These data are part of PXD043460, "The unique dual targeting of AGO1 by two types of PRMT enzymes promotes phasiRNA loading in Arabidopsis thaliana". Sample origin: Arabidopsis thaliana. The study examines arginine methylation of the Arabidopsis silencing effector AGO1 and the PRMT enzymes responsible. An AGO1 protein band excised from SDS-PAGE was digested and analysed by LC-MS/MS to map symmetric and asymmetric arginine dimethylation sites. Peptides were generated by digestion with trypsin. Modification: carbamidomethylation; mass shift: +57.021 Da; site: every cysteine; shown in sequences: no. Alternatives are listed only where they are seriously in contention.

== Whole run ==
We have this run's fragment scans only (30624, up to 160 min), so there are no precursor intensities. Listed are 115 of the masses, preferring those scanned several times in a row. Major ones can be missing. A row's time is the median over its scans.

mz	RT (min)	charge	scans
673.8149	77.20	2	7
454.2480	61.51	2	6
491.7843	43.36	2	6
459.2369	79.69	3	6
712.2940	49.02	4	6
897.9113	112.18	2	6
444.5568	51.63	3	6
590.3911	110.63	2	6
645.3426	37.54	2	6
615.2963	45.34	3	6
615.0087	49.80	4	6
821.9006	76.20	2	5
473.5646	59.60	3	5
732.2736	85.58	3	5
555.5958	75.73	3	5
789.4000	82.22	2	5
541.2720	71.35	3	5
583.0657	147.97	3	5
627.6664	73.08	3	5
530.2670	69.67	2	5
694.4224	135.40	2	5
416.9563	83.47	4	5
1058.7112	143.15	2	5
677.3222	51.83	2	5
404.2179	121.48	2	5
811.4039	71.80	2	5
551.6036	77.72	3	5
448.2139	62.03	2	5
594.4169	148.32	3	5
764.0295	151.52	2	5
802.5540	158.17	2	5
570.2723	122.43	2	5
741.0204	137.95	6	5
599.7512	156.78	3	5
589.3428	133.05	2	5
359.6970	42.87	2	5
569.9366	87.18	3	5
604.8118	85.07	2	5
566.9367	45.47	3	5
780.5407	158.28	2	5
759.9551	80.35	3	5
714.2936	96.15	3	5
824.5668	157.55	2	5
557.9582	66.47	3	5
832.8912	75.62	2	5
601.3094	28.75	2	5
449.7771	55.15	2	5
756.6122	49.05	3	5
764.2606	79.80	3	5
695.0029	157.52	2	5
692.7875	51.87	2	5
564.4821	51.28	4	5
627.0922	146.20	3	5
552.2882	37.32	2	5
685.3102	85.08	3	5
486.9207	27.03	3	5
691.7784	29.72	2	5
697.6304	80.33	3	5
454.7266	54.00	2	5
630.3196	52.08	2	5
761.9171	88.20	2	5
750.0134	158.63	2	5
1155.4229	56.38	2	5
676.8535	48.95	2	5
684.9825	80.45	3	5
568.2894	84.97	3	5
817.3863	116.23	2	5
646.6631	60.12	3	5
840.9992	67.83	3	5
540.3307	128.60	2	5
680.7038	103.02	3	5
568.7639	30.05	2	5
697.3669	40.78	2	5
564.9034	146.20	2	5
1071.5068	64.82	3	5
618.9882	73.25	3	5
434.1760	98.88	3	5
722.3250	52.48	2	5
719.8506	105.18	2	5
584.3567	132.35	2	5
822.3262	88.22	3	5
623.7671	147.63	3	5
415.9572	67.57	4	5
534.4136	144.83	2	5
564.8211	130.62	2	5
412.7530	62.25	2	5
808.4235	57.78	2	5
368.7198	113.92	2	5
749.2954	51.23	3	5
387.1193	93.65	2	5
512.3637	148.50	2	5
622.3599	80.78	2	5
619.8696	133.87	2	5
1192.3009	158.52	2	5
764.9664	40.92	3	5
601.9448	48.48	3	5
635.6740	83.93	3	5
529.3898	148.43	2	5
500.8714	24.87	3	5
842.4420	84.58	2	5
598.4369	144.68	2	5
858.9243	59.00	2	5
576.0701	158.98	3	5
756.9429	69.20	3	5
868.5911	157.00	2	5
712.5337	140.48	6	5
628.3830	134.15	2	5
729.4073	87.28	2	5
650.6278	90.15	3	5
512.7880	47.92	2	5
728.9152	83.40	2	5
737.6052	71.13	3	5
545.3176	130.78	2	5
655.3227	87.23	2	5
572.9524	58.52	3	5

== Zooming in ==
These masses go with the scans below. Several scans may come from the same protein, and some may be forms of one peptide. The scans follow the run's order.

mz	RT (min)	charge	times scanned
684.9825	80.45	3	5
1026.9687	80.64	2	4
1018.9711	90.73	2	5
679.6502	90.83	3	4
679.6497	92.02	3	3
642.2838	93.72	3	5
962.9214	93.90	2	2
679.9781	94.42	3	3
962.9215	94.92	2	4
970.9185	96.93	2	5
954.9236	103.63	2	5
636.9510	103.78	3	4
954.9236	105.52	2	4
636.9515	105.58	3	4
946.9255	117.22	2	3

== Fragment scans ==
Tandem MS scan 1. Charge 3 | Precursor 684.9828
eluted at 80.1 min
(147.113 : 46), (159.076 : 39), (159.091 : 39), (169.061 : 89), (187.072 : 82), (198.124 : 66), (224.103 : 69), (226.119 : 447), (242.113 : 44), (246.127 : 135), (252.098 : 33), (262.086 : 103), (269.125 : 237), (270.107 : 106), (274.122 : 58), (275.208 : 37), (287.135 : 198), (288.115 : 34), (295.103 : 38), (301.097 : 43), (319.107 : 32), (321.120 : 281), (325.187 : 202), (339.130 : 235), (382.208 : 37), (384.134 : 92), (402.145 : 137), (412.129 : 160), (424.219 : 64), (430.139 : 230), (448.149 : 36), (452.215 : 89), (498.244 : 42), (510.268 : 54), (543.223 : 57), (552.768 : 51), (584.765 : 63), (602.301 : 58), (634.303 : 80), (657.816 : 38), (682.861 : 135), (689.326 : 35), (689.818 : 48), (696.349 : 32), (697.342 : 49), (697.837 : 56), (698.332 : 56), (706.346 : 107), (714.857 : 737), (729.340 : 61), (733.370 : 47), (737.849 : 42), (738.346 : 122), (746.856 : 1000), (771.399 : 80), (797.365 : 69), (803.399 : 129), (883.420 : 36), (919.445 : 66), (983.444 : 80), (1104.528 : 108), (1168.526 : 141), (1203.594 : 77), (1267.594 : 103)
Assignments: 147.113 y1 +K, 275.208 y2 +K, 797.365 y6, 983.444 y7 +W, 1168.526 y9 +GQ, 584.765 y9^2, 1267.594 y10 +V, 634.303 y10^2, 698.332 y11^2 +Q, 746.856 y12^2 +P, 803.399 y13^2 +L, 883.420 y14^2 +C, 187.072 b2 +EG, 448.149 b4 +TC, 733.370 y6-CH4SO, 919.445 y7-CH4SO, 1104.528 y9-CH4SO, 552.768 y9-CH4SO^2, 1203.594 y10-CH4SO, 602.301 y10-CH4SO^2, 689.818 y11-NH3^2, 714.857 y12-CH4SO^2, 738.346 y12-NH3^2, 771.399 y13-CH4SO^2, 169.061 b2-H2O, 270.107 b3-H2O, 430.139 b4-H2O, 543.223 b5-H2O, 159.076 a2, 301.097 internal-GTC-H2O, 319.107 internal-GTC, 325.187 internal-PQV, 382.208 internal-PQVG, 510.268 internal-PQVGQ, 696.349 internal-PQVGQW, 159.091 imm. W
Top hit: EGTCLPQVGQWNM(+15.99)M(+15.99)NKK
ID confidence: almost certain
Runners-up: none close
Source protein: Protein argonaute 1 (AGO1, O04379)

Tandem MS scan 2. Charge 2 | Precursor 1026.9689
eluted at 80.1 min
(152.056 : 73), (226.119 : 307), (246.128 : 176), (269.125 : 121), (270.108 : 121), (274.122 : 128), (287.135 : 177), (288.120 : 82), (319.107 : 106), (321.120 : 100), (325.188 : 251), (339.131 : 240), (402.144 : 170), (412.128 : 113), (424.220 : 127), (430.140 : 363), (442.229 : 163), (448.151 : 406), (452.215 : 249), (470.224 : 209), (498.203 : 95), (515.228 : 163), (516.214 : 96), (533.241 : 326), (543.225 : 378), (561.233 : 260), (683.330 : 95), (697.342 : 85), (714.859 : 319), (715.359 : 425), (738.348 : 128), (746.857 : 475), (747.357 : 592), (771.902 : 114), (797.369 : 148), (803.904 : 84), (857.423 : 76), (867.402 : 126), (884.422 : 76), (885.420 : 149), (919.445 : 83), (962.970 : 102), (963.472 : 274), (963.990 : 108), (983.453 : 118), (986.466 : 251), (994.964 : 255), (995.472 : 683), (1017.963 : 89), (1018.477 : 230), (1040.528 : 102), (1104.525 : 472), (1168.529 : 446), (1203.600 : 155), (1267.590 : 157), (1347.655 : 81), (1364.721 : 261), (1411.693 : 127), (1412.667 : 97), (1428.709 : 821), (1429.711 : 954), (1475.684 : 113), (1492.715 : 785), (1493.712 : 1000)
Same neutral mass as scan 1, at another charge and at about the same time. The peaks in common include scan 1's b4, y6, y7, y9, y10 and y12^2.
Assignments: 683.330 y5, 797.369 y6 +N, 983.453 y7 +W, 1168.529 y9 +GQ, 1267.590 y10 +V, 1492.715 y12 +PQ, 746.857 y12^2, 288.120 b3 +EGT, 448.151 b4 +C, 561.233 b5 +L, 885.420 b8 +PQV, 919.445 y7-CH4SO, 1104.525 y9-CH4SO, 1203.600 y10-CH4SO, 1428.709 y12-CH4SO, 1475.684 y12-NH3, 714.859 y12-CH4SO^2, 738.348 y12-NH3^2, 270.108 b3-H2O, 430.140 b4-H2O, 543.225 b5-H2O, 867.402 b8-H2O, 533.241 a5, 857.423 a8, 1017.963 prec-H2O^2, 319.107 internal-GTC, 325.188 internal-PQV, 715.359 y12-CH4SO^2 isotope, 747.357 y12^2 isotope, 1429.711 y12-CH4SO isotope, 1493.712 y12 isotope
Top hit: EGTCLPQVGQWNM(+15.99)M(+15.99)NKK
ID confidence: almost certain
Runners-up: none close
Source protein: Protein argonaute 1 (AGO1, O04379)

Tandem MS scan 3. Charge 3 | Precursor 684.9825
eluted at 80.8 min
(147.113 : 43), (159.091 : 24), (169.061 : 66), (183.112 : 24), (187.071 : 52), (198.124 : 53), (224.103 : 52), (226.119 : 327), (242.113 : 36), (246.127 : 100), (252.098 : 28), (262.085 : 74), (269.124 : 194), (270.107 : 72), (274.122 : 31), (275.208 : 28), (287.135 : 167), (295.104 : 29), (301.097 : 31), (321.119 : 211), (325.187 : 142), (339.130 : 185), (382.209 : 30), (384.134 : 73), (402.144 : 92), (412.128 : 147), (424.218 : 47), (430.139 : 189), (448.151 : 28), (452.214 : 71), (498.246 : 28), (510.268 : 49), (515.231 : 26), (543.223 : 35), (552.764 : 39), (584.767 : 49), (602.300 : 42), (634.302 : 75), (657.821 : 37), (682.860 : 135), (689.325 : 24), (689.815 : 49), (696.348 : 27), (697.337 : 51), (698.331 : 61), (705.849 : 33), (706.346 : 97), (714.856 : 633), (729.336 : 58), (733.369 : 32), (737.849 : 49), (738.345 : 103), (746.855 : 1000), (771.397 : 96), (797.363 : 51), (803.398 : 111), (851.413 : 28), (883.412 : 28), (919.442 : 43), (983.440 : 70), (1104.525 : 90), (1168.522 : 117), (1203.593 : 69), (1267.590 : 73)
The same precursor as scan 1. Recurring here: scan 1's y9, y9^2, y10, y10^2, y11^2, y12^2, y13^2 and y14^2.
Assignments: 147.113 y1 +K, 275.208 y2 +K, 797.363 y6, 983.440 y7 +W, 1168.522 y9 +GQ, 584.767 y9^2, 1267.590 y10 +V, 634.302 y10^2, 698.331 y11^2 +Q, 746.855 y12^2 +P, 803.398 y13^2 +L, 883.412 y14^2 +C, 187.071 b2 +EG, 448.151 b4 +TC, 733.369 y6-CH4SO, 919.442 y7-CH4SO, 1104.525 y9-CH4SO, 552.764 y9-CH4SO^2, 1203.593 y10-CH4SO, 602.300 y10-CH4SO^2, 689.815 y11-NH3^2, 714.856 y12-CH4SO^2, 738.345 y12-NH3^2, 771.397 y13-CH4SO^2, 851.413 y14-CH4SO^2, 169.061 b2-H2O, 270.107 b3-H2O, 430.139 b4-H2O, 543.223 b5-H2O, 325.187 internal-PQV, 382.209 internal-PQVG, 510.268 internal-PQVGQ, 696.348 internal-PQVGQW, 159.091 imm. W
Top hit: EGTCLPQVGQWNM(+15.99)M(+15.99)NKK
ID confidence: almost certain
Runners-up: none close
Source protein: Protein argonaute 1 (AGO1, O04379)

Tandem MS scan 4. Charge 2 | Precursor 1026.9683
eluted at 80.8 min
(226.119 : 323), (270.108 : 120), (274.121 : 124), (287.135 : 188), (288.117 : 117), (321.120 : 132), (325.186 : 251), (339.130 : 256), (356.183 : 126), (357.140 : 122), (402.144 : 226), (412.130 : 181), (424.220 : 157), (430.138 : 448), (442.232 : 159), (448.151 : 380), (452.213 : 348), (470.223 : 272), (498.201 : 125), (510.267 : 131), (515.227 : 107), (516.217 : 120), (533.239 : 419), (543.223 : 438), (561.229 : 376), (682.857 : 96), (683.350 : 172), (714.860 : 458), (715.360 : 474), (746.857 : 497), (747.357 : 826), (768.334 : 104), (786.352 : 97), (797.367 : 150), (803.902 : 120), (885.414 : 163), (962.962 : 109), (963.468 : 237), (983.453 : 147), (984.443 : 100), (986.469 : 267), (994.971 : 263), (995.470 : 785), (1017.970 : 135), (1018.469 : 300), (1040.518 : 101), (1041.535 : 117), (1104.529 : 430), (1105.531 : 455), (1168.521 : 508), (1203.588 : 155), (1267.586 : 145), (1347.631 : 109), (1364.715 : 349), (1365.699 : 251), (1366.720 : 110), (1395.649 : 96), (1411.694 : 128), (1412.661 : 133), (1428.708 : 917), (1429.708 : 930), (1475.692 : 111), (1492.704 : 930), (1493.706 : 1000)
The same precursor as scan 2. Shared peaks include scan 2's b5, b8, y6, y7, y9, y10, y12 and y12^2.
Assignments: 797.367 y6, 983.453 y7 +W, 1168.521 y9 +GQ, 1267.586 y10 +V, 1395.649 y11 +Q, 1492.704 y12 +P, 746.857 y12^2, 288.117 b3 +EGT, 448.151 b4 +C, 561.229 b5 +L, 786.352 b7 +PQ, 885.414 b8 +V, 1104.529 y9-CH4SO, 1203.588 y10-CH4SO, 1428.708 y12-CH4SO, 1475.692 y12-NH3, 714.860 y12-CH4SO^2, 270.108 b3-H2O, 430.138 b4-H2O, 543.223 b5-H2O, 768.334 b7-H2O, 533.239 a5, 994.971 prec-CH4SO^2, 1017.970 prec-H2O^2, 1018.469 prec-NH3^2, 325.186 internal-PQV, 510.267 internal-PQVGQ, 715.360 y12-CH4SO^2 isotope, 747.357 y12^2 isotope, 1105.531 y9-CH4SO isotope, 1429.708 y12-CH4SO isotope, 1493.706 y12 isotope
Top hit: EGTCLPQVGQWNM(+15.99)M(+15.99)NKK
ID confidence: almost certain
Runners-up: none close
Source protein: Protein argonaute 1 (AGO1, O04379)

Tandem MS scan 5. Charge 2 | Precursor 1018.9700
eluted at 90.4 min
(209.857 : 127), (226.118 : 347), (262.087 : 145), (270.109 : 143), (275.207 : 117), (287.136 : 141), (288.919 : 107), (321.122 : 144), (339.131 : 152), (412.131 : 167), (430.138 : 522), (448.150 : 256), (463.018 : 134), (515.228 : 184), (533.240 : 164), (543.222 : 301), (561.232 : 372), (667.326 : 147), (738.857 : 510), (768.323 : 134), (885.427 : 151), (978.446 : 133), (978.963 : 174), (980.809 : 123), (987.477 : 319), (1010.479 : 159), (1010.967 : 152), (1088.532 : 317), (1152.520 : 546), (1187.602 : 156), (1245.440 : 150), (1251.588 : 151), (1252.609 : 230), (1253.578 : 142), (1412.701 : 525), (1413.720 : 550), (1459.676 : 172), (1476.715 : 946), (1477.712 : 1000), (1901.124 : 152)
Compared with scan 4, the neutral mass is about 16.00 Da lighter. Shared peaks include that scan's b4, b5 and b8. Shifted by that mass, divided by the ion's charge: that scan's y9 to 1152.520, y10 to 1251.588, y12 to 1476.715, y12^2 to 738.857.
Assignments: 275.207 y2 +KK, 667.326 y5 +M(+15.99)MN, 1152.520 y9, 1251.588 y10 +V, 1476.715 y12 +PQ, 738.857 y12^2, 448.150 b4, 561.232 b5 +L, 885.427 b8 +PQV, 1088.532 y9-CH4SO, 1187.602 y10-CH4SO, 1412.701 y12-CH4SO, 1459.676 y12-NH3, 270.109 b3-H2O, 430.138 b4-H2O, 543.222 b5-H2O, 768.323 b7-H2O, 533.240 a5, 226.118 internal-PQ, 262.087 internal-TC, 1477.712 y12 isotope
Top hit: EGTCLPQVGQWNM(+15.99)MNKK
ID confidence: about even
Runners-up: EGTCLPQVGQWNMM(+15.99)NKK (about even)
Positional isomers that this scan does not fully resolve.
Source protein: Protein argonaute 1 (AGO1, O04379)

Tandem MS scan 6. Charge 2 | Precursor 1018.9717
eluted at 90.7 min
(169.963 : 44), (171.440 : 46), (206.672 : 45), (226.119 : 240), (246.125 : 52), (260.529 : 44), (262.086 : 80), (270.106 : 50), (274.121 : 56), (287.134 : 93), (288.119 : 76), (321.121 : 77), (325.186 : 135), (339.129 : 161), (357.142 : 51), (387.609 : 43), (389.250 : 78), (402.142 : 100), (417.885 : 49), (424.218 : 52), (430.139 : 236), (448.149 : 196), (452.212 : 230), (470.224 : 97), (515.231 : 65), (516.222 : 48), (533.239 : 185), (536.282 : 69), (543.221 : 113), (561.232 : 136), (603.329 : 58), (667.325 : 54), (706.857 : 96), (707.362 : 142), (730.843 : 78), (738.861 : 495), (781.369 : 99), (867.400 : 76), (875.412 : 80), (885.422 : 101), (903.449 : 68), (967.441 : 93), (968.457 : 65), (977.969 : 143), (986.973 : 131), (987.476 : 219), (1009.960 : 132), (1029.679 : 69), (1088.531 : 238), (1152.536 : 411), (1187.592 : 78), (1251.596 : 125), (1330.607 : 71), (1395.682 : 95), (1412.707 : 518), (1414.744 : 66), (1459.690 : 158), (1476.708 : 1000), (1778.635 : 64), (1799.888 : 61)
Compared with scan 4, the neutral mass is about 15.99 Da lighter. Recurring here: that scan's b3, b4, b5 and b8. Moved by the same mass: that scan's y6 to 781.369, y7 to 967.441, y9 to 1152.536, y10 to 1251.596, y12 to 1476.708.
Assignments: 389.250 y3 +NKK, 536.282 y4 +M(+15.99), 667.325 y5 +M, 781.369 y6 +N, 967.441 y7 +W, 1152.536 y9 +GQ, 1251.596 y10 +V, 1476.708 y12 +PQ, 738.861 y12^2, 875.412 y14^2 +CL, 288.119 b3 +EGT, 448.149 b4 +C, 561.232 b5 +L, 885.422 b8 +PQV, 603.329 y5-CH4SO, 903.449 y7-CH4SO, 1088.531 y9-CH4SO, 1187.592 y10-CH4SO, 1412.707 y12-CH4SO, 1459.690 y12-NH3, 706.857 y12-CH4SO^2, 270.106 b3-H2O, 430.139 b4-H2O, 543.221 b5-H2O, 867.400 b8-H2O, 533.239 a5, 986.973 prec-CH4SO^2, 1009.960 prec-H2O^2, 226.119 internal-PQ, 246.125 internal-CL-CO, 262.086 internal-TC, 274.121 internal-CL, 325.186 internal-PQV, 707.362 y12-CH4SO^2 isotope, 987.476 prec-CH4SO^2 isotope
Top hit: EGTCLPQVGQWNMM(+15.99)NKK
ID confidence: highly likely
Runners-up: EGTCLPQVGQWNM(+15.99)MNKK (less likely)
Positional isomers that this scan does not fully resolve.
Source protein: Protein argonaute 1 (AGO1, O04379)

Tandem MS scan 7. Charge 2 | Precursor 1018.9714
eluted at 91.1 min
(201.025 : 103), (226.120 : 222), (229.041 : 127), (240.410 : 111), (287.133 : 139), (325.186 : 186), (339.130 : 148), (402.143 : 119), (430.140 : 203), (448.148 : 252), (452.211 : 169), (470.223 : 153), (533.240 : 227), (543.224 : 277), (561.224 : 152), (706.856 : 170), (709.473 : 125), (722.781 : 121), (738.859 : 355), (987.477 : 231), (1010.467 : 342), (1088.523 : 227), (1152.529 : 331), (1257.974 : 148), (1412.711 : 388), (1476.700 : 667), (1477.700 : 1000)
Assignments: 1152.529 y9, 1476.700 y12 +PQV, 738.859 y12^2, 448.148 b4, 561.224 b5 +L, 1088.523 y9-CH4SO, 1412.711 y12-CH4SO, 706.856 y12-CH4SO^2, 430.140 b4-H2O, 543.224 b5-H2O, 533.240 a5, 1010.467 prec-NH3^2, 325.186 internal-PQV, 1477.700 y12 isotope
Top hit: EGTCLPQVGQWNM(+15.99)MNKK
ID confidence: less likely
Runners-up: EGTCLPQVGQWNMM(+15.99)NKK (less likely)
Positional isomers that this scan does not fully resolve.
Source protein: Protein argonaute 1 (AGO1, O04379), if the peptide is right

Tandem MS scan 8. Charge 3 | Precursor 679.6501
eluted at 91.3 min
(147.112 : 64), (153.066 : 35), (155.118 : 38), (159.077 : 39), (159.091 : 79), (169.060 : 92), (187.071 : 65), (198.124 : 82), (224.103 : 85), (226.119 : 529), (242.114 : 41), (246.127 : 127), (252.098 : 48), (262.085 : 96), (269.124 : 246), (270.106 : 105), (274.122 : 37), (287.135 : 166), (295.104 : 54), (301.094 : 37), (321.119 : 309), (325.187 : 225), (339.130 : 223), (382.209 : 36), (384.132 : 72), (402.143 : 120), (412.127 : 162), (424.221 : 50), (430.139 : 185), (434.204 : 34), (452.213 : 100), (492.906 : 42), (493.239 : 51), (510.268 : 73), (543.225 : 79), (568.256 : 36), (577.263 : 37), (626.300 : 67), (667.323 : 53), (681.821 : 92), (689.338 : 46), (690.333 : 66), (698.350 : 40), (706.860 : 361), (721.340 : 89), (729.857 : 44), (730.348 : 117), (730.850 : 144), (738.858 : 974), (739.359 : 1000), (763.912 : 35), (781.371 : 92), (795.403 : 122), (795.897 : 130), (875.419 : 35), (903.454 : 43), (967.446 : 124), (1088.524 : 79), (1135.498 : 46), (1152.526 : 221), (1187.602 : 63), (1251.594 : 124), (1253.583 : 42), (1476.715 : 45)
The same neutral mass as scan 6, in a different charge state. The peaks in common include that scan's y5, y6, y7, y9, y10, y12, y12^2 and y14^2.
Assignments: 147.112 y1 +K, 667.323 y5, 781.371 y6 +N, 967.446 y7 +W, 1152.526 y9 +GQ, 1251.594 y10 +V, 626.300 y10^2, 690.333 y11^2 +Q, 1476.715 y12 +P, 738.858 y12^2, 795.403 y13^2 +L, 875.419 y14^2 +C, 187.071 b2 +EG, 903.454 y7-CH4SO, 1088.524 y9-CH4SO, 1135.498 y9-NH3, 568.256 y9-NH3^2, 1187.602 y10-CH4SO, 681.821 y11-NH3^2, 706.860 y12-CH4SO^2, 730.348 y12-NH3^2, 169.060 b2-H2O, 270.106 b3-H2O, 430.139 b4-H2O, 543.225 b5-H2O, 159.077 a2, 325.187 internal-PQV, 382.209 internal-PQVG, 510.268 internal-PQVGQ, 159.091 imm. W, 730.850 y12-NH3^2 isotope, 739.359 y12^2 isotope
Top hit: EGTCLPQVGQWNMM(+15.99)NKK
ID confidence: about even
Runners-up: EGTCLPQVGQWNM(+15.99)MNKK (about even)
Positional isomers that this scan does not fully resolve.
Source protein: Protein argonaute 1 (AGO1, O04379)

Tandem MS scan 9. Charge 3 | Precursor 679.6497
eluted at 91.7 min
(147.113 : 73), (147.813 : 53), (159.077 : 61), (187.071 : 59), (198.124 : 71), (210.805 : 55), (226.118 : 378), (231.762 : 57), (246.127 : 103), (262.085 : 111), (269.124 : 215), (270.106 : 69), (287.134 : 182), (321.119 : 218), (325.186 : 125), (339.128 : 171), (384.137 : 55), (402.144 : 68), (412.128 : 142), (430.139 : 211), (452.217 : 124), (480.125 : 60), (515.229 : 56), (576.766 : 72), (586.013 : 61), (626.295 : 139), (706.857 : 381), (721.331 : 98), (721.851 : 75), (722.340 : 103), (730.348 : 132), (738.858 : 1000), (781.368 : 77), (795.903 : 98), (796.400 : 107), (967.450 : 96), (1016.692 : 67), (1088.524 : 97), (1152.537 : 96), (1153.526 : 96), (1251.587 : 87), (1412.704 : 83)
Assignments: 147.113 y1 +K, 781.368 y6, 967.450 y7 +W, 1152.537 y9 +GQ, 576.766 y9^2, 1251.587 y10 +V, 626.295 y10^2, 738.858 y12^2 +PQ, 187.071 b2 +EG, 1088.524 y9-CH4SO, 1412.704 y12-CH4SO, 706.857 y12-CH4SO^2, 730.348 y12-NH3^2, 270.106 b3-H2O, 430.139 b4-H2O, 159.077 a2, 325.186 internal-PQV
Top hit: EGTCLPQVGQWNMM(+15.99)NKK
ID confidence: about even
Runners-up: EGTCLPQVGQWNM(+15.99)MNKK (about even)
Positional isomers that this scan does not fully resolve.
Source protein: Protein argonaute 1 (AGO1, O04379)

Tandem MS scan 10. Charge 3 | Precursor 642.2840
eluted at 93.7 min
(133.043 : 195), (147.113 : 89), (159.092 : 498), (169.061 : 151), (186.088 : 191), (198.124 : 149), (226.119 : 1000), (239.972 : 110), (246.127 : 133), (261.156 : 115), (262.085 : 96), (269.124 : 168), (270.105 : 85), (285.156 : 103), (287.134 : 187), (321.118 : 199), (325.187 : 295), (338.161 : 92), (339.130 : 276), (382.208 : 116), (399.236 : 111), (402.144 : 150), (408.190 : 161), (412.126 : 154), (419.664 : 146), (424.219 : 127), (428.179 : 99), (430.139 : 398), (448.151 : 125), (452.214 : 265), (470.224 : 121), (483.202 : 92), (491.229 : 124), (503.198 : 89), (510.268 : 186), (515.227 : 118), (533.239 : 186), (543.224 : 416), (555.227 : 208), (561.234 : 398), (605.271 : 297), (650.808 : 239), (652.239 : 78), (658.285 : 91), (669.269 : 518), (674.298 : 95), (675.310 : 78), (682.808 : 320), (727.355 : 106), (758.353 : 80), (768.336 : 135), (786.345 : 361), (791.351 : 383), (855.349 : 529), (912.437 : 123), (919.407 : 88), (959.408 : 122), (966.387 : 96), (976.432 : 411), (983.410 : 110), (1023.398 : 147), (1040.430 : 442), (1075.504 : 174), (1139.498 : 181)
Relative to scan 6, the neutral mass is about 112.10 Da lighter. Recurring here: scan 6's b4 and b5. Moved by the same mass: scan 6's y5 to 555.227 (y4 here), y6 to 669.269 (y5 here), y7 to 855.349 (y6 here), y9 to 1040.430 (y8 here), y10 to 1139.498 (y9 here).
Assignments: 147.113 y1 +K, 261.156 y2 +N, 408.190 y3 +M(+15.99), 555.227 y4 +M(+15.99), 669.269 y5 +N, 855.349 y6 +W, 428.179 y6^2, 983.410 y7 +Q, 1040.430 y8 +G, 1139.498 y9 +V, 682.808 y11^2 +PQ, 448.151 b4, 561.234 b5 +L, 658.285 b6 +P, 786.345 b7 +Q, 491.229 y4-CH4SO, 605.271 y5-CH4SO, 652.239 y5-NH3, 791.351 y6-CH4SO, 419.664 y6-NH3^2, 919.407 y7-CH4SO, 966.387 y7-NH3, 976.432 y8-CH4SO, 1023.398 y8-NH3, 1075.504 y9-CH4SO, 650.808 y11-CH4SO^2, 674.298 y11-NH3^2, 169.061 b2-H2O, 430.139 b4-H2O, 543.224 b5-H2O, 768.336 b7-H2O, 533.239 a5, 758.353 a7, 186.088 internal-GQ, 198.124 internal-PQ-CO, 226.119 internal-PQ, 262.085 internal-TC, 285.156 internal-QVG, 325.187 internal-PQV, 382.208 internal-PQVG, 510.268 internal-PQVGQ, 133.043 imm. C(cam), 159.092 imm. W
Top hit: EGTCLPQVGQWNM(+15.99)M(+15.99)NK
ID confidence: almost certain
Runners-up: none close
Source protein: Protein argonaute 1 (AGO1, O04379)

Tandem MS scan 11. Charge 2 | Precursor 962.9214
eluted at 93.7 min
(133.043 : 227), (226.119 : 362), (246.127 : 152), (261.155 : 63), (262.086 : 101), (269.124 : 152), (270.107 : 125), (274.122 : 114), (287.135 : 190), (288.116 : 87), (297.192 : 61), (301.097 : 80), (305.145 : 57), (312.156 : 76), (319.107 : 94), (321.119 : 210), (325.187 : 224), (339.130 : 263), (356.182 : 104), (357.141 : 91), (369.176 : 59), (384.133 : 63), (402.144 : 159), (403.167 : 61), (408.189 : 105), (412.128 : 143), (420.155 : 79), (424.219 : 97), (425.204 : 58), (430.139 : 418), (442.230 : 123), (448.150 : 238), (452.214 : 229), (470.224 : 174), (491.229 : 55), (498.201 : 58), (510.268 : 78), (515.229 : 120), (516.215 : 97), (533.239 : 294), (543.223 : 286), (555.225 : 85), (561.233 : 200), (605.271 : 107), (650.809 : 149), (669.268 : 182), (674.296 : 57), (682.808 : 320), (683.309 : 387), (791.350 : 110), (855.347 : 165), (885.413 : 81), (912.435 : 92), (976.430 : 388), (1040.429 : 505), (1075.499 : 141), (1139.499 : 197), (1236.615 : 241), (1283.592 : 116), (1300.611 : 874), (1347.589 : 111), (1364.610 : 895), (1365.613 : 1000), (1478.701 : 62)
Same neutral mass as scan 10, at another charge and at about the same time. Shared peaks include scan 10's y2, y3, y4, y5, y6, y8, y9 and y11^2.
Assignments: 261.155 y2 +NK, 408.189 y3 +M(+15.99), 555.225 y4 +M(+15.99), 669.268 y5 +N, 855.347 y6 +W, 1040.429 y8 +GQ, 1139.499 y9 +V, 1364.610 y11 +PQ, 682.808 y11^2, 288.116 b3 +EGT, 448.150 b4 +C, 561.233 b5 +L, 885.413 b8 +PQV, 491.229 y4-CH4SO, 605.271 y5-CH4SO, 791.350 y6-CH4SO, 976.430 y8-CH4SO, 1075.499 y9-CH4SO, 1300.611 y11-CH4SO, 1347.589 y11-NH3, 650.809 y11-CH4SO^2, 674.296 y11-NH3^2, 270.107 b3-H2O, 430.139 b4-H2O, 543.223 b5-H2O, 420.155 a4, 533.239 a5, 301.097 internal-GTC-H2O, 319.107 internal-GTC, 325.187 internal-PQV, 510.268 internal-PQVGQ, 133.043 imm. C(cam), 683.309 y11^2 isotope, 1365.613 y11 isotope
Top hit: EGTCLPQVGQWNM(+15.99)M(+15.99)NK
ID confidence: almost certain
Runners-up: none close
Source protein: Protein argonaute 1 (AGO1, O04379)

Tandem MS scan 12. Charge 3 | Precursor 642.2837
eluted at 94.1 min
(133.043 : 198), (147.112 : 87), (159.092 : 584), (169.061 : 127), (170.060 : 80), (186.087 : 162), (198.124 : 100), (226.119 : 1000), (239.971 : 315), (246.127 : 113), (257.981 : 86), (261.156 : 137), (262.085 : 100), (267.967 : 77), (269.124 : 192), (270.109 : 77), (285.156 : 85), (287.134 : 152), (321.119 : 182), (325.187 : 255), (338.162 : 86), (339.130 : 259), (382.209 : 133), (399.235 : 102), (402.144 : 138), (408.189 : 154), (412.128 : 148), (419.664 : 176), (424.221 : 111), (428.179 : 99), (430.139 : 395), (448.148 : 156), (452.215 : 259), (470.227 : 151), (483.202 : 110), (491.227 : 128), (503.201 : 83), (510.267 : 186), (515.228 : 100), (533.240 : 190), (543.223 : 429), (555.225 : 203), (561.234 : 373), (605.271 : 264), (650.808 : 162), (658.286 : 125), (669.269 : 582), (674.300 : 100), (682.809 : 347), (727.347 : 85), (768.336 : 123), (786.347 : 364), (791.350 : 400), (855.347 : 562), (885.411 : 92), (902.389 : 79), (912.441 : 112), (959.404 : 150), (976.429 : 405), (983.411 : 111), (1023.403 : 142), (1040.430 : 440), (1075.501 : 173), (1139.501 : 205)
Same precursor as scan 10 and at about the same time. Recurring here: that scan's y4, y5, y6, y6^2, y7, y8, y9 and y11^2.
Assignments: 147.112 y1 +K, 261.156 y2 +N, 408.189 y3 +M(+15.99), 555.225 y4 +M(+15.99), 669.269 y5 +N, 855.347 y6 +W, 428.179 y6^2, 983.411 y7 +Q, 1040.430 y8 +G, 1139.501 y9 +V, 682.809 y11^2 +PQ, 448.148 b4, 561.234 b5 +L, 658.286 b6 +P, 786.347 b7 +Q, 885.411 b8 +V, 491.227 y4-CH4SO, 605.271 y5-CH4SO, 791.350 y6-CH4SO, 419.664 y6-NH3^2, 976.429 y8-CH4SO, 1023.403 y8-NH3, 1075.501 y9-CH4SO, 650.808 y11-CH4SO^2, 674.300 y11-NH3^2, 169.061 b2-H2O, 270.109 b3-H2O, 430.139 b4-H2O, 543.223 b5-H2O, 768.336 b7-H2O, 533.240 a5, 186.087 internal-GQ, 198.124 internal-PQ-CO, 226.119 internal-PQ, 262.085 internal-TC, 285.156 internal-QVG, 325.187 internal-PQV, 382.209 internal-PQVG, 510.267 internal-PQVGQ, 133.043 imm. C(cam), 159.092 imm. W
Top hit: EGTCLPQVGQWNM(+15.99)M(+15.99)NK
ID confidence: almost certain
Runners-up: none close
Source protein: Protein argonaute 1 (AGO1, O04379)

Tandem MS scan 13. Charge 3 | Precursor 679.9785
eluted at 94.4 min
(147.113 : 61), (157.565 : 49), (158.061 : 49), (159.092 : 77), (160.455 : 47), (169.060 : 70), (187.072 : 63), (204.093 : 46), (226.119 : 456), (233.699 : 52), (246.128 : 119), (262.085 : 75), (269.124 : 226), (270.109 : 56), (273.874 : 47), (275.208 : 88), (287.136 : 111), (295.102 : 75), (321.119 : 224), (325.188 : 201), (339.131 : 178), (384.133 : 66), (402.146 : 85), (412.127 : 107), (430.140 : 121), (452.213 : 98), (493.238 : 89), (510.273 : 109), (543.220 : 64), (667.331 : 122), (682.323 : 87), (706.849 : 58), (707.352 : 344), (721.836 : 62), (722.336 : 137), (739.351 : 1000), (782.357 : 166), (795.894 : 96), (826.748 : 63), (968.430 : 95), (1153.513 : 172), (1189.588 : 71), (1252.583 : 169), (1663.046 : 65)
Compared with scan 6, the neutral mass is about 0.98 Da heavier. Shared peaks include that scan's y5. Moved by the same mass, divided by the ion's charge: scan 6's y6 to 782.357, y7 to 968.430, y9 to 1153.513, y10 to 1252.583, y12^2 to 739.351.
Assignments: 147.113 y1 +K, 275.208 y2 +K, 667.331 y5 +MM(+15.99)N, 782.357 y6 +N(+0.98), 968.430 y7 +W, 1153.513 y9 +GQ, 1252.583 y10 +V, 739.351 y12^2 +PQ, 795.894 y13^2 +L, 187.072 b2 +EG, 707.352 y12-CH4SO^2, 169.060 b2-H2O, 270.109 b3-H2O, 430.140 b4-H2O, 543.220 b5-H2O, 226.119 internal-PQ, 262.085 internal-TC, 325.188 internal-PQV, 159.092 imm. W
Top hit: EGTCLPQVGQWN(+0.98)MM(+15.99)NKK
ID confidence: about even
Runners-up: EGTCLPQVGQWN(+0.98)M(+15.99)MNKK (about even)
Positional isomers that this scan does not fully resolve.
Source protein: Protein argonaute 1 (AGO1, O04379)

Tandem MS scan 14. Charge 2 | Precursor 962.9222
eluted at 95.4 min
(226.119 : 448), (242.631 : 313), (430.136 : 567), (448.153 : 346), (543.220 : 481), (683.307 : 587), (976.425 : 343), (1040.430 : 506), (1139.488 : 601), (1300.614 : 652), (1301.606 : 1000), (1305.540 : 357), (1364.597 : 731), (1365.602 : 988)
The same neutral mass as scan 10, in a different charge state, but 2 min later. The peaks in common include scan 10's b4, y8 and y9.
Assignments: 1040.430 y8, 1139.488 y9 +V, 1364.597 y11 +PQ, 448.153 b4, 976.425 y8-CH4SO, 1300.614 y11-CH4SO, 430.136 b4-H2O, 543.220 b5-H2O, 226.119 internal-PQ, 1365.602 y11 isotope
Top hit: EGTCLPQVGQWNM(+15.99)M(+15.99)NK
ID confidence: highly likely
Runners-up: none close
Source protein: Protein argonaute 1 (AGO1, O04379)

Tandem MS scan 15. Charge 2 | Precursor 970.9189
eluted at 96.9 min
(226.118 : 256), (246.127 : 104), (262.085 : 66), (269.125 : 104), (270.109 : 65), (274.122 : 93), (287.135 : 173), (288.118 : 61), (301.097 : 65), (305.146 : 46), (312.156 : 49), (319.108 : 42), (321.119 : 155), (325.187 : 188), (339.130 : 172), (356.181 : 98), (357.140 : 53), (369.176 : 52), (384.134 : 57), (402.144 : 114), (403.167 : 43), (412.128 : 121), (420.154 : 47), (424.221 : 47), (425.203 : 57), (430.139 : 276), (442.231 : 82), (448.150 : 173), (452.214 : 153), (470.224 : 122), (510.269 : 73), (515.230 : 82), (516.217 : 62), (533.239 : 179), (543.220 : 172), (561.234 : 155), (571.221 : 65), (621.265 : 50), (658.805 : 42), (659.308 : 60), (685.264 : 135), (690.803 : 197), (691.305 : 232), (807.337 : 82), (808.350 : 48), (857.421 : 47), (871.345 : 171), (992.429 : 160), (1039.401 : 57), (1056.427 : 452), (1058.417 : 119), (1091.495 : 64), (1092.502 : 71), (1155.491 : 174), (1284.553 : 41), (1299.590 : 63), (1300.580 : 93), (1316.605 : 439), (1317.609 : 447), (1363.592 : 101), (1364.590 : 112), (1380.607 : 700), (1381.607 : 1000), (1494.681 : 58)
Compared with scan 10, the neutral mass is about 15.99 Da heavier. The peaks in common include scan 10's b4 and b5. Shifted by that mass: scan 10's y4 to 571.221, y5 to 685.264, y6 to 871.345, y8 to 1056.427, y9 to 1155.491.
Assignments: 571.221 y4, 685.264 y5 +N, 871.345 y6 +W, 1056.427 y8 +GQ, 1155.491 y9 +V, 1380.607 y11 +PQ, 690.803 y11^2, 288.118 b3 +EGT, 448.150 b4 +C, 561.234 b5 +L, 621.265 y5-CH4SO, 992.429 y8-CH4SO, 1039.401 y8-NH3, 1091.495 y9-CH4SO, 1316.605 y11-CH4SO, 658.805 y11-CH4SO^2, 270.109 b3-H2O, 430.139 b4-H2O, 543.220 b5-H2O, 420.154 a4, 533.239 a5, 301.097 internal-GTC-H2O, 319.108 internal-GTC, 325.187 internal-PQV, 510.269 internal-PQVGQ, 659.308 y11-CH4SO^2 isotope, 691.305 y11^2 isotope, 1092.502 y9-CH4SO isotope, 1317.609 y11-CH4SO isotope, 1381.607 y11 isotope
Top hit: EGTCLPQVGQWNM(+31.99)M(+15.99)NK
ID confidence: highly likely
Runners-up: none close
Source protein: Protein argonaute 1 (AGO1, O04379)

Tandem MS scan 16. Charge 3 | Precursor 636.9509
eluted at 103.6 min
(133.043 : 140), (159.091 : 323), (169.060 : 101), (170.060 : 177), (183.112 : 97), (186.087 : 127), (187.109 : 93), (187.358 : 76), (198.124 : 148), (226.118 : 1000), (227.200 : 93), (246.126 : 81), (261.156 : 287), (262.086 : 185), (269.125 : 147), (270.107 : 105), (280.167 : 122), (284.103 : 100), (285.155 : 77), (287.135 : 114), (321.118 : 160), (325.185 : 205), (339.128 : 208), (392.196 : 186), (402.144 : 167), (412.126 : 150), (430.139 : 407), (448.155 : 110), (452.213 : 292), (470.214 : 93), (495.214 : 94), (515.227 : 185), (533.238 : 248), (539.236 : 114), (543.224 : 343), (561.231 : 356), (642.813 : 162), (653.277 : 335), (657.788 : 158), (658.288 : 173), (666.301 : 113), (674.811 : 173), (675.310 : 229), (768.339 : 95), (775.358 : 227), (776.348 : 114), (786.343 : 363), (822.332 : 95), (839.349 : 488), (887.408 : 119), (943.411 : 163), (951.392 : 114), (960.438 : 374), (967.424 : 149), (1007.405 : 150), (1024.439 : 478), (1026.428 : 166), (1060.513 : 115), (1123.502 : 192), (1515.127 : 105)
Relative to scan 11, the neutral mass is about 16.00 Da lighter. Recurring here: that scan's b4, b5 and y2. Moved by the same mass: that scan's y3 to 392.196, y4 to 539.236, y5 to 653.277, y6 to 839.349, y8 to 1024.439.
Assignments: 261.156 y2 +NK, 392.196 y3 +M, 539.236 y4 +M(+15.99), 653.277 y5 +N, 839.349 y6 +W, 967.424 y7 +Q, 1024.439 y8 +G, 1123.502 y9 +V, 674.811 y11^2 +PQ, 448.155 b4, 561.231 b5 +L, 658.288 b6 +P, 786.343 b7 +Q, 775.358 y6-CH4SO, 822.332 y6-NH3, 960.438 y8-CH4SO, 1007.405 y8-NH3, 642.813 y11-CH4SO^2, 666.301 y11-NH3^2, 169.060 b2-H2O, 270.107 b3-H2O, 430.139 b4-H2O, 543.224 b5-H2O, 768.339 b7-H2O, 533.238 a5, 186.087 internal-GQ, 198.124 internal-PQ-CO, 226.118 internal-PQ, 262.086 internal-TC, 285.155 internal-QVG, 325.185 internal-PQV, 133.043 imm. C(cam), 159.091 imm. W, 675.310 y11^2 isotope
Top hit: EGTCLPQVGQWNM(+15.99)MNK
ID confidence: highly likely
Runners-up: EGTCLPQVGQWNMM(+15.99)NK (less likely)
Positional isomers that this scan does not fully resolve.
Source protein: Protein argonaute 1 (AGO1, O04379)

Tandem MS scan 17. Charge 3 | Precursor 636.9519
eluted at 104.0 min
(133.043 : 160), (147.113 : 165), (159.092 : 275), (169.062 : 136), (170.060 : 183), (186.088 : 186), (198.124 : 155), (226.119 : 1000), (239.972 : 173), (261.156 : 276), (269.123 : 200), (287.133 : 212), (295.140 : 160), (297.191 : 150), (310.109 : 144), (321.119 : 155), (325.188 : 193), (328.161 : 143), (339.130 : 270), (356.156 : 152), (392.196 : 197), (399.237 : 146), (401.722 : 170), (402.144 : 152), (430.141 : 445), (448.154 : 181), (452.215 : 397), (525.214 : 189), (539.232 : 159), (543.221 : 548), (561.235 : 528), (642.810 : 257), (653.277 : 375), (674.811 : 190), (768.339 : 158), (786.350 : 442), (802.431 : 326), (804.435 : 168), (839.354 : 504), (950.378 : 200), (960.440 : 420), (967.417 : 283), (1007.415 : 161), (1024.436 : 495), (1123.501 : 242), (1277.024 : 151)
The same precursor as scan 16 and at about the same time. Recurring here: scan 16's y3, y4, y5, y6, y7, y8, y9 and y11^2.
Assignments: 147.113 y1 +K, 261.156 y2 +N, 392.196 y3 +M, 539.232 y4 +M(+15.99), 653.277 y5 +N, 839.354 y6 +W, 967.417 y7 +Q, 1024.436 y8 +G, 1123.501 y9 +V, 674.811 y11^2 +PQ, 448.154 b4, 561.235 b5 +L, 786.350 b7 +PQ, 950.378 y7-NH3, 960.440 y8-CH4SO, 1007.415 y8-NH3, 642.810 y11-CH4SO^2, 169.062 b2-H2O, 430.141 b4-H2O, 543.221 b5-H2O, 768.339 b7-H2O, 186.088 internal-GQ, 198.124 internal-PQ-CO, 226.119 internal-PQ, 325.188 internal-PQV, 133.043 imm. C(cam), 159.092 imm. W
Top hit: EGTCLPQVGQWNM(+15.99)MNK
ID confidence: highly likely
Runners-up: EGTCLPQVGQWNMM(+15.99)NK (less likely)
Positional isomers that this scan does not fully resolve.
Source protein: Protein argonaute 1 (AGO1, O04379)

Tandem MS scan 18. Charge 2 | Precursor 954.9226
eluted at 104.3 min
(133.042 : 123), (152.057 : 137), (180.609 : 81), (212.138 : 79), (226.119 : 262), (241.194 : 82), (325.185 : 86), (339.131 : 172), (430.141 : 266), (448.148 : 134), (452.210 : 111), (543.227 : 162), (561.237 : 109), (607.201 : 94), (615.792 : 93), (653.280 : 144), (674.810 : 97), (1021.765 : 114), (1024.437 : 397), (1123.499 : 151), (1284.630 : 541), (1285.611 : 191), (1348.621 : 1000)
Assignments: 653.280 y5, 1024.437 y8 +GQW, 1123.499 y9 +V, 1348.621 y11 +PQ, 674.810 y11^2, 448.148 b4, 561.237 b5 +L, 430.141 b4-H2O, 543.227 b5-H2O, 226.119 internal-PQ, 325.185 internal-PQV, 133.042 imm. C(cam)
Top hit: EGTCLPQVGQWNMM(+15.99)NK
ID confidence: about even
Runners-up: EGTCLPQVGQWNM(+15.99)MNK (about even)
Positional isomers that this scan does not fully resolve.
Source protein: Protein argonaute 1 (AGO1, O04379)

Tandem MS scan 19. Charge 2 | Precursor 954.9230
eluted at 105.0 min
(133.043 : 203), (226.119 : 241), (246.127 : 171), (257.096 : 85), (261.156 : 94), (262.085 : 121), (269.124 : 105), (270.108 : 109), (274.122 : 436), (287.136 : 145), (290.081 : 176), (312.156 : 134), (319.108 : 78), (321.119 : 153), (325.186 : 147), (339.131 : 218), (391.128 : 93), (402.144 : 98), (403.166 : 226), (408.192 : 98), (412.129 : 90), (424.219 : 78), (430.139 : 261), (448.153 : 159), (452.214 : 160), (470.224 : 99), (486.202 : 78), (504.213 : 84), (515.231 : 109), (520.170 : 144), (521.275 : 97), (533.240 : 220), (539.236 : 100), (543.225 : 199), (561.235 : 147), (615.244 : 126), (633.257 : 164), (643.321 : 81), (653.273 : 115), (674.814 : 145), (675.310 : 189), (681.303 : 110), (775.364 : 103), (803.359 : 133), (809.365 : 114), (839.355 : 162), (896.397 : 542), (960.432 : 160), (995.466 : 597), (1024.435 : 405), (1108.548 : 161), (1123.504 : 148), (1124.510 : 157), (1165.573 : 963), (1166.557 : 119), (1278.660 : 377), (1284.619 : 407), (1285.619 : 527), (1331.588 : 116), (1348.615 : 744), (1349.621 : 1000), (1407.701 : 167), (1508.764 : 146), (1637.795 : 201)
Same neutral mass as scan 16, at another charge. A modification may sit on another residue here, which would move the fragments between the two sites. The peaks in common include scan 16's b5, y2, y4, y5, y6, y8, y9 and y11^2.
Assignments: 261.156 y2 +NK, 408.192 y3 +M(+15.99), 539.236 y4 +M, 653.273 y5 +N, 839.355 y6 +W, 1024.435 y8 +GQ, 1123.504 y9 +V, 1348.615 y11 +PQ, 674.814 y11^2, 448.153 b4, 561.235 b5 +L, 960.432 y8-CH4SO, 504.213 y8-NH3^2, 1284.619 y11-CH4SO, 1331.588 y11-NH3, 270.108 b3-H2O, 430.139 b4-H2O, 543.225 b5-H2O, 533.240 a5, 319.108 internal-GTC, 325.186 internal-PQV, 133.043 imm. C(cam), 675.310 y11^2 isotope, 1124.510 y9 isotope, 1285.619 y11-CH4SO isotope, 1349.621 y11 isotope
Top hit: EGTCLPQVGQWNMM(+15.99)NK
ID confidence: highly likely
Runners-up: none close
Source protein: Protein argonaute 1 (AGO1, O04379)

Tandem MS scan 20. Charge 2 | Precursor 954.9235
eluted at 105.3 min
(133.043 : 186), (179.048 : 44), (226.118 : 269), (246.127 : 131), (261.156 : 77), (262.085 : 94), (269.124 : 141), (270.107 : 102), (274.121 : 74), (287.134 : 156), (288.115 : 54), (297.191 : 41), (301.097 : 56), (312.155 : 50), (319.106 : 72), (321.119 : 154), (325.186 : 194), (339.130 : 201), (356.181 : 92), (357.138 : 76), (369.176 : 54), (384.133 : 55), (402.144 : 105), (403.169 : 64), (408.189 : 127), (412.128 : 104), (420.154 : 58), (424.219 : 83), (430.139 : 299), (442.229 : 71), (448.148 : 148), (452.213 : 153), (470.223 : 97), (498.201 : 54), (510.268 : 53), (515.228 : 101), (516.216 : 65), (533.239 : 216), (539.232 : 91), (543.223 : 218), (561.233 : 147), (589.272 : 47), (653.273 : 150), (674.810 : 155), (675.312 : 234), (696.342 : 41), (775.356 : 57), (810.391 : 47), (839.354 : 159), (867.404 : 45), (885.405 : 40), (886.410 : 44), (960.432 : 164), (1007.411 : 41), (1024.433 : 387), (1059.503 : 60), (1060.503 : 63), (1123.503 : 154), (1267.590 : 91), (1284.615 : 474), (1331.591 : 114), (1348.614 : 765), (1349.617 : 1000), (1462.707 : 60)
Same precursor as scan 19 and at about the same time. Recurring here: scan 19's y3, y4, y5, y6, y8, y9, y11 and y11^2.
Assignments: 261.156 y2 +NK, 408.189 y3 +M(+15.99), 539.232 y4 +M, 653.273 y5 +N, 839.354 y6 +W, 1024.433 y8 +GQ, 1123.503 y9 +V, 1348.614 y11 +PQ, 674.810 y11^2, 288.115 b3 +EGT, 448.148 b4 +C, 561.233 b5 +L, 885.405 b8 +PQV, 589.272 y5-CH4SO, 775.356 y6-CH4SO, 960.432 y8-CH4SO, 1007.411 y8-NH3, 1059.503 y9-CH4SO, 1284.615 y11-CH4SO, 1331.591 y11-NH3, 270.107 b3-H2O, 430.139 b4-H2O, 543.223 b5-H2O, 867.404 b8-H2O, 420.154 a4, 533.239 a5, 301.097 internal-GTC-H2O, 319.106 internal-GTC, 325.186 internal-PQV, 510.268 internal-PQVGQ, 696.342 internal-PQVGQW, 133.043 imm. C(cam), 675.312 y11^2 isotope, 886.410 b8 isotope, 1060.503 y9-CH4SO isotope, 1349.617 y11 isotope
Top hit: EGTCLPQVGQWNMM(+15.99)NK
ID confidence: highly likely
Runners-up: none close
Source protein: Protein argonaute 1 (AGO1, O04379)

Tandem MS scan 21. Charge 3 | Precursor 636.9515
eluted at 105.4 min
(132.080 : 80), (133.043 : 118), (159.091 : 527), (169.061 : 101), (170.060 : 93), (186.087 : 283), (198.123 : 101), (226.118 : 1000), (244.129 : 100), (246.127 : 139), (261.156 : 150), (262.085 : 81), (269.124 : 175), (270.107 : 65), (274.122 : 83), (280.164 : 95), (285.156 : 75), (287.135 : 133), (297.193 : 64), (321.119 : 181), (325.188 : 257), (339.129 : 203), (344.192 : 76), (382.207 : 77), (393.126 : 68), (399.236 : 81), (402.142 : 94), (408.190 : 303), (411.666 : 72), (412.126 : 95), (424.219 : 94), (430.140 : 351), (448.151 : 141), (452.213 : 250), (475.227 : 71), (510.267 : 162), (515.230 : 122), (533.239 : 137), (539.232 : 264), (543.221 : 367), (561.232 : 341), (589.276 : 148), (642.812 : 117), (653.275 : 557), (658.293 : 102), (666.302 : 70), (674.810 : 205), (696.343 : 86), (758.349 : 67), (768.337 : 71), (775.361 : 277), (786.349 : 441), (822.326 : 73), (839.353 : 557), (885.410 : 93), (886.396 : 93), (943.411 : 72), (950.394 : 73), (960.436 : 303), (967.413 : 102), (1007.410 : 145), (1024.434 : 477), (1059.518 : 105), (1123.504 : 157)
The same neutral mass as scan 20, at another charge and at about the same time. Recurring here: that scan's y2, y3, y4, y5, y6, y8, y9 and y11^2.
Assignments: 261.156 y2 +NK, 408.190 y3 +M(+15.99), 539.232 y4 +M, 653.275 y5 +N, 839.353 y6 +W, 967.413 y7 +Q, 1024.434 y8 +G, 1123.504 y9 +V, 674.810 y11^2 +PQ, 448.151 b4, 561.232 b5 +L, 658.293 b6 +P, 786.349 b7 +Q, 885.410 b8 +V, 244.129 y2-NH3, 344.192 y3-CH4SO, 589.276 y5-CH4SO, 775.361 y6-CH4SO, 822.326 y6-NH3, 411.666 y6-NH3^2, 950.394 y7-NH3, 960.436 y8-CH4SO, 1007.410 y8-NH3, 642.812 y11-CH4SO^2, 666.302 y11-NH3^2, 169.061 b2-H2O, 270.107 b3-H2O, 430.140 b4-H2O, 543.221 b5-H2O, 768.337 b7-H2O, 533.239 a5, 758.349 a7, 186.087 internal-GQ, 198.123 internal-PQ-CO, 226.118 internal-PQ, 246.127 internal-CL-CO, 262.085 internal-TC, 274.122 internal-CL, 285.156 internal-QVG, 325.188 internal-PQV, 382.207 internal-PQVG, 393.126 internal-NMM(+15.99), 510.267 internal-PQVGQ, 696.343 internal-PQVGQW, 133.043 imm. C(cam), 159.091 imm. W
Top hit: EGTCLPQVGQWNMM(+15.99)NK
ID confidence: almost certain
Runners-up: none close
Source protein: Protein argonaute 1 (AGO1, O04379)

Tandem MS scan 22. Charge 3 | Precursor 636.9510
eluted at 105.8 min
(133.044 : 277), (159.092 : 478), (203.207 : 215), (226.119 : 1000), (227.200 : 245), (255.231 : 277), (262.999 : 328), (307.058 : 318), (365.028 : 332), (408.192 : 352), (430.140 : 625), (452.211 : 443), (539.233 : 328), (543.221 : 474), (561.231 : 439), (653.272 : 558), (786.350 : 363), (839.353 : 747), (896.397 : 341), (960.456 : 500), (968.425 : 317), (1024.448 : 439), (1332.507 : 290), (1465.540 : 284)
The same neutral mass as scan 19, in a different charge state. The peaks in common include that scan's b5, y3, y4, y5, y6 and y8.
Assignments: 408.192 y3 +M(+15.99)NK, 539.233 y4 +M, 653.272 y5 +N, 839.353 y6 +W, 1024.448 y8 +GQ, 561.231 b5, 786.350 b7 +PQ, 430.140 b4-H2O, 543.221 b5-H2O, 226.119 internal-PQ, 133.044 imm. C(cam), 159.092 imm. W
Top hit: EGTCLPQVGQWNMM(+15.99)NK
ID confidence: highly likely
Runners-up: none close
Source protein: Protein argonaute 1 (AGO1, O04379)

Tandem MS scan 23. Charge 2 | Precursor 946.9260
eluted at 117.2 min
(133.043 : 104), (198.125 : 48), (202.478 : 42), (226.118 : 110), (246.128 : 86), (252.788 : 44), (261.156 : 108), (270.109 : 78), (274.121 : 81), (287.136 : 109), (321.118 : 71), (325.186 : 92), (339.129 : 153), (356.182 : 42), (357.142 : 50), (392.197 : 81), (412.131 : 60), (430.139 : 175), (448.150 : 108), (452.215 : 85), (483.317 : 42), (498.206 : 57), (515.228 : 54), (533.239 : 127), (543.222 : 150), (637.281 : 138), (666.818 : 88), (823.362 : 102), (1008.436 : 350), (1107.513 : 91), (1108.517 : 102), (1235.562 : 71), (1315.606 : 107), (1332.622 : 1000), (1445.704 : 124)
Relative to scan 16, this peptide measures about 15.99 Da lighter. Shared peaks include scan 16's b4, y2 and y3. Moved by the same mass, divided by the ion's charge: scan 16's y5 to 637.281, y6 to 823.362, y8 to 1008.436, y9 to 1107.513, y11^2 to 666.818.
Assignments: 261.156 y2 +NK, 392.197 y3 +M, 637.281 y5 +NM, 823.362 y6 +W, 1008.436 y8 +GQ, 1107.513 y9 +V, 1235.562 y10 +Q, 1332.622 y11 +P, 666.818 y11^2, 1445.704 y12 +L, 448.150 b4, 1315.606 y11-NH3, 270.109 b3-H2O, 430.139 b4-H2O, 543.222 b5-H2O, 198.125 internal-PQ-CO, 226.118 internal-PQ, 246.128 internal-CL-CO, 274.121 internal-CL, 325.186 internal-PQV, 133.043 imm. C(cam), 1108.517 y9 isotope
Top hit: EGTCLPQVGQWNMMNK
ID confidence: almost certain
Runners-up: none close
Source protein: Protein argonaute 1 (AGO1, O04379)

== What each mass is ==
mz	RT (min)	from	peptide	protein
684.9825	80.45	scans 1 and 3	EGTCLPQVGQWNM(+15.99)M(+15.99)NKK	AGO1
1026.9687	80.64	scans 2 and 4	EGTCLPQVGQWNM(+15.99)M(+15.99)NKK	AGO1
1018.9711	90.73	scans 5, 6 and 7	EGTCLPQVGQWNMM(+15.99)NKK (site uncertain)	AGO1
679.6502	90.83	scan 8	EGTCLPQVGQWNMM(+15.99)NKK (site uncertain)	AGO1
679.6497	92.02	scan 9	EGTCLPQVGQWNMM(+15.99)NKK (site uncertain)	AGO1
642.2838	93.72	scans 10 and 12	EGTCLPQVGQWNM(+15.99)M(+15.99)NK	AGO1
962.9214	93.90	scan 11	EGTCLPQVGQWNM(+15.99)M(+15.99)NK	AGO1
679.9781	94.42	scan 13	EGTCLPQVGQWN(+0.98)MM(+15.99)NKK (site uncertain)	AGO1
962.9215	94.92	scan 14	EGTCLPQVGQWNM(+15.99)M(+15.99)NK	AGO1
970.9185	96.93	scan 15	EGTCLPQVGQWNM(+31.99)M(+15.99)NK	AGO1
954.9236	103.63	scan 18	EGTCLPQVGQWNMM(+15.99)NK (site uncertain)	AGO1
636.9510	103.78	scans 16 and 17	EGTCLPQVGQWNM(+15.99)MNK (site uncertain)	AGO1
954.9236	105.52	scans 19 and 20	EGTCLPQVGQWNMM(+15.99)NK	AGO1
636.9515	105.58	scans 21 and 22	EGTCLPQVGQWNMM(+15.99)NK	AGO1
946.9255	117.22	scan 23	EGTCLPQVGQWNMMNK	AGO1

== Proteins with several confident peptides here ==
- Scans 1, 2, 3, 4, 5, 6, 8, 9, 10, 11, 12, 13, 14, 15, 16, 17, 18, 19, 20, 21, 22 and 23: 2 peptides of Protein argonaute 1 (AGO1, O04379). These scans cover residues 579-595 of its 1048 residues. Scan 7 may belong here too.